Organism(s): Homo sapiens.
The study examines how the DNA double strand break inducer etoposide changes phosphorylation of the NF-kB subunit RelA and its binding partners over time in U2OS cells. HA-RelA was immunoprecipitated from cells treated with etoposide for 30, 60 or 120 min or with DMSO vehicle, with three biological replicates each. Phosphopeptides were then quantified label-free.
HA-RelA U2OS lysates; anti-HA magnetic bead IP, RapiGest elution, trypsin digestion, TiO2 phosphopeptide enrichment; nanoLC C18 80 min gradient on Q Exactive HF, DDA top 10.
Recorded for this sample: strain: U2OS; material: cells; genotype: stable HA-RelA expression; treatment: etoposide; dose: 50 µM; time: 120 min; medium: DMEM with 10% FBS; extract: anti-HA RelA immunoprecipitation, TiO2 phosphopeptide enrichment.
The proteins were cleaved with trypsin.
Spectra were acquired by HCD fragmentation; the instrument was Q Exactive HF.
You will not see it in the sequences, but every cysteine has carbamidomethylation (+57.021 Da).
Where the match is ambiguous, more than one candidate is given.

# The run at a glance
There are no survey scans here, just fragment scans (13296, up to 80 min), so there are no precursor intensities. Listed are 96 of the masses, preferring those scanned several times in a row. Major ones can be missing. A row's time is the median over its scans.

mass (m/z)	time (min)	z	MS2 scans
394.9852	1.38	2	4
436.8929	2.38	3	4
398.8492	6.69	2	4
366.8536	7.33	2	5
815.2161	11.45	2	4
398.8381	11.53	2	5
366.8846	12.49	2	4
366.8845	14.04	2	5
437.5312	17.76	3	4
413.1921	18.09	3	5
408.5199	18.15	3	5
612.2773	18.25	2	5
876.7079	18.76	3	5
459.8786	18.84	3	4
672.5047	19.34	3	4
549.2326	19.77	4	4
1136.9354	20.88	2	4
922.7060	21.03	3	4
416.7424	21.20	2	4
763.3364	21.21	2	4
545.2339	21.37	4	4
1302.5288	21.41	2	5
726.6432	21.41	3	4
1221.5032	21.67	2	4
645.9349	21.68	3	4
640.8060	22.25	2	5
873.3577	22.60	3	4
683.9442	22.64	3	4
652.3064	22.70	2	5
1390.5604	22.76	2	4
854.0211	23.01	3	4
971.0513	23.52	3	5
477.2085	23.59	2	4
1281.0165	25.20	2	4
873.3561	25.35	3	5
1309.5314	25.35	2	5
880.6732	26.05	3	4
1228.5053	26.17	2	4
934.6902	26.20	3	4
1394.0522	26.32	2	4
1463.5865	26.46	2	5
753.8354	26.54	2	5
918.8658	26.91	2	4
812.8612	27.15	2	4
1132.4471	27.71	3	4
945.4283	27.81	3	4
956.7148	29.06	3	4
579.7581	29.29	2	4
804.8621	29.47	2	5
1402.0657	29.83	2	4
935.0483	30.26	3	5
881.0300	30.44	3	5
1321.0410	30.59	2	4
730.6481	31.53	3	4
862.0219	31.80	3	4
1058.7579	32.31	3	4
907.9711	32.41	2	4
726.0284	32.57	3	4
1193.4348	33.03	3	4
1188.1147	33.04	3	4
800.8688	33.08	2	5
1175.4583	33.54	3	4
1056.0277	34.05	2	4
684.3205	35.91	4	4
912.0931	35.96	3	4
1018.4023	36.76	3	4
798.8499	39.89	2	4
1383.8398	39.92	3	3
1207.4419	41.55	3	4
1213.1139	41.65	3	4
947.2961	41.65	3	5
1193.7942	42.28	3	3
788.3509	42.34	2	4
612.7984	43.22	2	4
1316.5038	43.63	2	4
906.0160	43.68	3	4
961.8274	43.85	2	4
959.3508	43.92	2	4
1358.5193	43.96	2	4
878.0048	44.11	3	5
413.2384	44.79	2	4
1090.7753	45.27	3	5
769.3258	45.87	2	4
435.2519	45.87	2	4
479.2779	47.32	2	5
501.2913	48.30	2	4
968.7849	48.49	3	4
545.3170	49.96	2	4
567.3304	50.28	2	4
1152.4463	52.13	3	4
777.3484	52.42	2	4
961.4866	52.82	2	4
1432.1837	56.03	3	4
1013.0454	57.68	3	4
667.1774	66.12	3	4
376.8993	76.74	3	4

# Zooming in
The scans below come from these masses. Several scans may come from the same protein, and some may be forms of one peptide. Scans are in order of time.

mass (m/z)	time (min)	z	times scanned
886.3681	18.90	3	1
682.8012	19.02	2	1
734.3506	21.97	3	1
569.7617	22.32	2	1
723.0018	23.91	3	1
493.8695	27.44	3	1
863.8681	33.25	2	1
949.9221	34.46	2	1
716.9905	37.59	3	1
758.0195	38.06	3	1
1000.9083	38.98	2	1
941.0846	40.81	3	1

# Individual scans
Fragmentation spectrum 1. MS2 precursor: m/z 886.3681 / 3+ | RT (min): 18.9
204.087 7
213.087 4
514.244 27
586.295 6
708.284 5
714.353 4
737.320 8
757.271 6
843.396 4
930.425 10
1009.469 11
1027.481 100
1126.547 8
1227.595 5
Interpretation: GNTES(ph)KTDGDDTETVPSEQSHASGK 40% / GNTESKT(ph)DGDDTETVPSEQSHASGK 20% / GNT(ph)ESKTDGDDTETVPSEQSHASGK 15% / GNTESKTDGDDT(ph)ETVPSEQSHASGK 10% / another sequence or form 15%
The doubt is over which residue is modified.
Peak assignments, assuming the first:
y(6) 586.295
y(7) 714.353
y(8) 843.396
y(9) 930.425
y(10) 1027.481
y(10) 2+ 514.244
y(11) 1126.547
y(12) 1227.595
y(10)-H2O 1009.469
b(14)-H2O 2+ 757.271

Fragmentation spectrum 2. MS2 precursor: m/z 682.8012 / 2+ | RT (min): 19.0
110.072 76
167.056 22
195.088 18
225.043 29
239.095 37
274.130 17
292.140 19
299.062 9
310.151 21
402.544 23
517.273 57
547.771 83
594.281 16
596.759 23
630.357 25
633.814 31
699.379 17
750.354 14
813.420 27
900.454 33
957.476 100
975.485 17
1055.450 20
Interpretation: ATHGSNS(ph)LPSSAR 98%
Peak assignments:
y(5) 517.273
y(6) 630.357
y(10) 1055.450
y(11) 2+ 596.759
b(3) 310.151
y(7)-H3PO4 699.379
y(8)-H3PO4 813.420
y(9)-H3PO4 900.454
y(10)-H3PO4 957.476
y(11)-H3PO4 2+ 547.771
b(3)-H2O 292.140
b(8)-H3PO4 750.354
parent-H3PO4 2+ 633.814
HG internal 195.088
Imm-H 110.072

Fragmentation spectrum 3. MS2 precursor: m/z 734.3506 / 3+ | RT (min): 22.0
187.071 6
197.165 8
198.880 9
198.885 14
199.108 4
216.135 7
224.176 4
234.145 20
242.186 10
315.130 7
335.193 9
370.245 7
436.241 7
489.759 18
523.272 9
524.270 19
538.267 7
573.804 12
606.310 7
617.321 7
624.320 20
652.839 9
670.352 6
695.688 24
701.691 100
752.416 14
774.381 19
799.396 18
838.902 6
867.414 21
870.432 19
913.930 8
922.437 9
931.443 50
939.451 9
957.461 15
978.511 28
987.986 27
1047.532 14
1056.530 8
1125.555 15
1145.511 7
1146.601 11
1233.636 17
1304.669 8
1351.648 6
Interpretation: KLGAGEGGEASVS(ph)PEKTSTTSK 99%
Peak assignments:
y(2) 234.145
y(3) 335.193
y(4) 436.241
y(5) 523.272
y(6) 624.320
y(7) 752.416
y(9) 978.511
y(9) 2+ 489.759
y(10) 1145.511
b(2) 242.186
b(4) 370.245
b(8) 670.352
b(9) 799.396
b(10) 870.432
b(11) 957.461
b(12) 1056.530
y(2)-H2O 216.135
y(6)-H2O 606.310
y(10)-H3PO4 1047.532
y(10)-H3PO4 2+ 524.270
y(11)-H3PO4 1146.601
y(11)-H3PO4 2+ 573.804
y(12)-H3PO4 1233.636
y(12)-H3PO4 2+ 617.321
y(13)-H3PO4 1304.669
y(13)-H3PO4 2+ 652.839
y(16)-H3PO4 2+ 774.381
y(17)-H3PO4 2+ 838.902
y(18)-H3PO4 2+ 867.414
y(20)-H3PO4 2+ 931.443
y(21)-H3PO4 2+ 987.986
b(2)-H2O 224.176
b(11)-H2O 939.451
b(13)-H3PO4 1125.555
b(15)-H3PO4 1351.648
parent-H3PO4 3+ 701.691
GE internal 187.071
GAGE internal 315.130

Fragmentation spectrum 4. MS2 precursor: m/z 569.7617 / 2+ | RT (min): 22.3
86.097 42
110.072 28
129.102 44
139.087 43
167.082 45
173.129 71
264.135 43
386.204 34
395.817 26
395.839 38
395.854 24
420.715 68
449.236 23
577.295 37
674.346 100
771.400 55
Interpretation: SLS(ph)PPQSQSK 95%
Peak assignments:
y(4) 449.236
y(5) 577.295
y(6) 674.346
y(7) 771.400
y(7) 2+ 386.204
y(1)-H2O 129.102
y(8)-H3PO4 2+ 420.715
a(2) 173.129
Imm-L/I 86.097

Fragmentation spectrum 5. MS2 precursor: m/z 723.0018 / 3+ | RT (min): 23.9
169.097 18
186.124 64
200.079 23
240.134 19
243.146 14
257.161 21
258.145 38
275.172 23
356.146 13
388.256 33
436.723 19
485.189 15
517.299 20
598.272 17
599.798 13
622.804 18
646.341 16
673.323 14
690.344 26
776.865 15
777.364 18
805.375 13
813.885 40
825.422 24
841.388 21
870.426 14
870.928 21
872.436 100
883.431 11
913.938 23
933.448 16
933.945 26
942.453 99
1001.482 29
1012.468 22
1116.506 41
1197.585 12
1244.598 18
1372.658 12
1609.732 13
Interpretation: GKGSLGS(ph)QGAKDEPEEELQK 98%
Peak assignments:
y(2) 275.172
y(3) 388.256
y(4) 517.299
y(5) 646.341
y(7) 872.436
y(7) 2+ 436.723
y(8) 1001.482
y(9) 1116.506
y(10) 1244.598
y(10) 2+ 622.804
y(12) 1372.658
b(2) 186.124
b(3) 243.146
y(2)-H2O 257.161
y(2)-NH3 258.145
y(15)-H3PO4 2+ 813.885
y(16)-H3PO4 2+ 870.426
y(17)-H3PO4 2+ 913.938
y(18)-H3PO4 2+ 942.453
b(2)-NH3 169.097
b(10)-H3PO4 825.422
b(13)-H3PO4 1197.585
b(16)-H3PO4 2+ 776.865
b(17)-H3PO4 2+ 841.388
parent-H3PO4 3+ 690.344
EPE internal 356.146
EPEE internal 485.189
PEEEL internal 598.272
b(16)-H3PO4 2+ 13C 777.364
y(16)-H3PO4 2+ 13C 870.928

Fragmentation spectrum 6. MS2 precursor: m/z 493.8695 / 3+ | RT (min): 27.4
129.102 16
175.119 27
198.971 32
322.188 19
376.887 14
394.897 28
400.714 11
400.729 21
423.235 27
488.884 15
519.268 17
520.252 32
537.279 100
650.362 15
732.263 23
Interpretation: SKS(ph)CDDGLNTFR 50% / S(ph)KSCDDGLNTFR 40%
The doubt is over which residue is modified.
Peak assignments, assuming the first:
y(1) 175.119
y(2) 322.188
y(3) 423.235
y(4) 537.279
y(5) 650.362
y(4)-H2O 519.268
y(4)-NH3 520.252
b(7)-H3PO4 732.263

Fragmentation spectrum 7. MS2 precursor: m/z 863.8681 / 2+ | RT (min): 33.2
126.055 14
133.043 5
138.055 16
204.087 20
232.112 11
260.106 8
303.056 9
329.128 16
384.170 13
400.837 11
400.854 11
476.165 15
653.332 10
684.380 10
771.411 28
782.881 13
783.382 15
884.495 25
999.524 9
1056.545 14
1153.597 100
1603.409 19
Interpretation: CVS(ph)M(ox)PGDISGLQGGPR 99%
Peak assignments:
y(7) 684.380
y(8) 771.411
y(9) 884.495
y(10) 999.524
y(11) 1056.545
y(12) 1153.597
b(2) 260.106
b(3)-H3PO4 329.128
b(4)-H3PO4 476.165
a(1) 133.043
a(2) 232.112

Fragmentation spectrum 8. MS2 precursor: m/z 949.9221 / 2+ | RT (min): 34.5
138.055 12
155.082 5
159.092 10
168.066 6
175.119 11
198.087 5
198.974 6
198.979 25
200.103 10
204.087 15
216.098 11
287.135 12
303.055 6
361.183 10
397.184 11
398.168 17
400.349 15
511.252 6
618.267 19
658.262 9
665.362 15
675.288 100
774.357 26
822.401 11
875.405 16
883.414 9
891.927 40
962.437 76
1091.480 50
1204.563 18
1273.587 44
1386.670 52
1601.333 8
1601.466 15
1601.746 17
Interpretation: QASQLS(ph)LESTVGPCGER 99%
Peak assignments:
y(1) 175.119
y(3) 361.183
y(5) 618.267
y(6) 675.288
y(7) 774.357
y(8) 875.405
y(9) 962.437
y(10) 1091.480
y(11) 1204.563
b(2) 200.103
b(3) 287.135
y(6)-NH3 658.262
y(12)-H3PO4 1273.587
y(13)-H3PO4 1386.670
y(15)-H3PO4 1601.746
b(4)-H2O 397.184
b(4)-NH3 398.168
b(5)-NH3 511.252
GP internal 155.082
SQ-H2O internal 198.087
SQ internal 216.098

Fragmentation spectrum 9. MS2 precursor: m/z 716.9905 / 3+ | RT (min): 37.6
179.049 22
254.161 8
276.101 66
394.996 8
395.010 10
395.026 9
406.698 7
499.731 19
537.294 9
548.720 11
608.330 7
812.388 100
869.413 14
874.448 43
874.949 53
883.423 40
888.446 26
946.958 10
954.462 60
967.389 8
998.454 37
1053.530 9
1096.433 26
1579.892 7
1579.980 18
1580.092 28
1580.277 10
Interpretation: SAS(ph)QDRLEEVAAPRPWPC 70% / S(ph)ASQDRLEEVAAPRPWPC 15%
The doubt is over which residue is modified.
Peak assignments, assuming the first:
y(1) 179.049
y(2) 276.101
y(6) 812.388
y(6) 2+ 406.698
y(7) 883.423
y(8) 954.462
y(9) 1053.530
b(8) 967.389
b(9) 1096.433
b(9) 2+ 548.720
y(16)-H3PO4 2+ 946.958
b(8)-H3PO4 869.413
b(9)-H3PO4 998.454
b(9)-H3PO4 2+ 499.731
b(16)-H3PO4 2+ 888.446
PR internal 254.161
PRPW internal 537.294

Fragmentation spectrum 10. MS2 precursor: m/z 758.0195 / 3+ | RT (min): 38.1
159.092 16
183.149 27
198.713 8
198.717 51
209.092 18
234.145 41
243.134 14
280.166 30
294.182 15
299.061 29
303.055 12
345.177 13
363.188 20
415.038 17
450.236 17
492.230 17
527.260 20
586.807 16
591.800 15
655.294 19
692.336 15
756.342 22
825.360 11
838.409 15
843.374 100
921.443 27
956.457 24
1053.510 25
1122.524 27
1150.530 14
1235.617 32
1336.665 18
Interpretation: QPLEQNQTIS(ph)PLSTYEESK 98%
Peak assignments:
y(2) 234.145
y(3) 363.188
y(4) 492.230
y(5) 655.294
y(6) 756.342
y(7) 843.374
y(8) 956.457
y(9) 1053.510
y(9) 2+ 527.260
b(7) 838.409
y(3)-H2O 345.177
y(7)-H2O 825.360
y(10)-H3PO4 1122.524
y(11)-H3PO4 1235.617
y(12)-H3PO4 1336.665
b(2)-NH3 209.092
b(4)-H2O 450.236
b(6)-H2O 692.336
b(8)-H2O 921.443
LE internal 243.134

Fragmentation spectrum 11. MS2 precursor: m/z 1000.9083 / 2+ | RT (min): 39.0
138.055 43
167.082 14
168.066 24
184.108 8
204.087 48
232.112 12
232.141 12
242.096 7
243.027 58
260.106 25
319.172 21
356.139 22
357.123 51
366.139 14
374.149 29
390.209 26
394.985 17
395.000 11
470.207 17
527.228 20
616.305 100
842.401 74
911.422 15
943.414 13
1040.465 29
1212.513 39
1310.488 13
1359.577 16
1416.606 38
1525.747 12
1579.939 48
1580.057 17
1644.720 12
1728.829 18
Interpretation: QMNLGFGDES(ph)PEPEASGR 99%
Peak assignments:
y(2) 232.141
y(3) 319.172
y(4) 390.209
y(6) 616.305
y(8) 842.401
y(12) 1310.488
b(2) 260.106
b(3) 374.149
y(9)-H3PO4 911.422
y(10)-H3PO4 1040.465
y(12)-H3PO4 1212.513
y(13)-H3PO4 1359.577
y(14)-H3PO4 1416.606
b(2)-H2O 242.096
b(3)-H2O 356.139
b(3)-NH3 357.123
b(4)-NH3 470.207
b(5)-NH3 527.228
a(2) 232.112

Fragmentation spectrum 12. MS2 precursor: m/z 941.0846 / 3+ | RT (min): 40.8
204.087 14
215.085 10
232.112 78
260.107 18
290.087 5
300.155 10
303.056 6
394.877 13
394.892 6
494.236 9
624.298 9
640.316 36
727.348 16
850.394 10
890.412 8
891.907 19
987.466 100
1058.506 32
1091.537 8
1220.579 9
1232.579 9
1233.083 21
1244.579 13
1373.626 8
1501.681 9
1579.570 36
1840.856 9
Interpretation: CVPASGELS(ph)PELQEWAPYSPGHSSR 75% / CVPAS(ph)GELSPELQEWAPYSPGHSSR 15%
The doubt is over which residue is modified.
Peak assignments, assuming the first:
y(6) 640.316
y(7) 727.348
y(8) 890.412
y(9) 987.466
y(9) 2+ 494.236
y(10) 1058.506
y(11) 1244.579
y(12) 1373.626
y(13) 1501.681
y(16) 1840.856
b(2) 260.107
y(23)-H3PO4 2+ 1232.579
a(2) 232.112
GEL internal 300.155
y(23)-H3PO4 2+ 13C 1233.083

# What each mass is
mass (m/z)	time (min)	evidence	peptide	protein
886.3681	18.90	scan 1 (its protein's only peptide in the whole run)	GNTES(ph)KTDGDDTETVPSEQSHASGK (site uncertain)	TCF25 (rests on one peptide)
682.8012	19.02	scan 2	ATHGSNS(ph)LPSSAR	DLG5
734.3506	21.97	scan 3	KLGAGEGGEASVS(ph)PEKTSTTSK	TCOF1
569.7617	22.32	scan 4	SLS(ph)PPQSQSK	BAIAP2
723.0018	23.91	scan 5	GKGSLGS(ph)QGAKDEPEEELQK	TCOF1
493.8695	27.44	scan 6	SKS(ph)CDDGLNTFR (site uncertain)	ARHGAP23
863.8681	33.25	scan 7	CVS(ph)M(ox)PGDISGLQGGPR	PNPLA6
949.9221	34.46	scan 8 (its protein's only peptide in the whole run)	QASQLS(ph)LESTVGPCGER	RIMS4 (rests on one peptide)
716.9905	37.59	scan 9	SAS(ph)QDRLEEVAAPRPWPC (site uncertain)	ARHGAP23
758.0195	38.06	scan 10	QPLEQNQTIS(ph)PLSTYEESK	ZNF148
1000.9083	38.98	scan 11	QMNLGFGDES(ph)PEPEASGR	ARHGAP23
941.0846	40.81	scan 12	CVPASGELS(ph)PELQEWAPYSPGHSSR (site uncertain)	DLG5

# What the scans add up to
- Scans 2 and 12: 2 peptides of Disks large homolog 5 (DLG5, Q8TDM6). These scans cover residues 1138-1162 and 1248-1260 of its 1919 residues.
- Scans 3 and 5: 2 peptides of Treacle protein (TCOF1, Q13428). These scans cover residues 1366-1387 and 1404-1423 of its 1488 residues.
- Scans 6, 9 and 11: 3 peptides of Rho GTPase-activating protein 23 (ARHGAP23, Q9P227). These scans cover residues 314-331, 508-525 and 621-632 of its 1491 residues.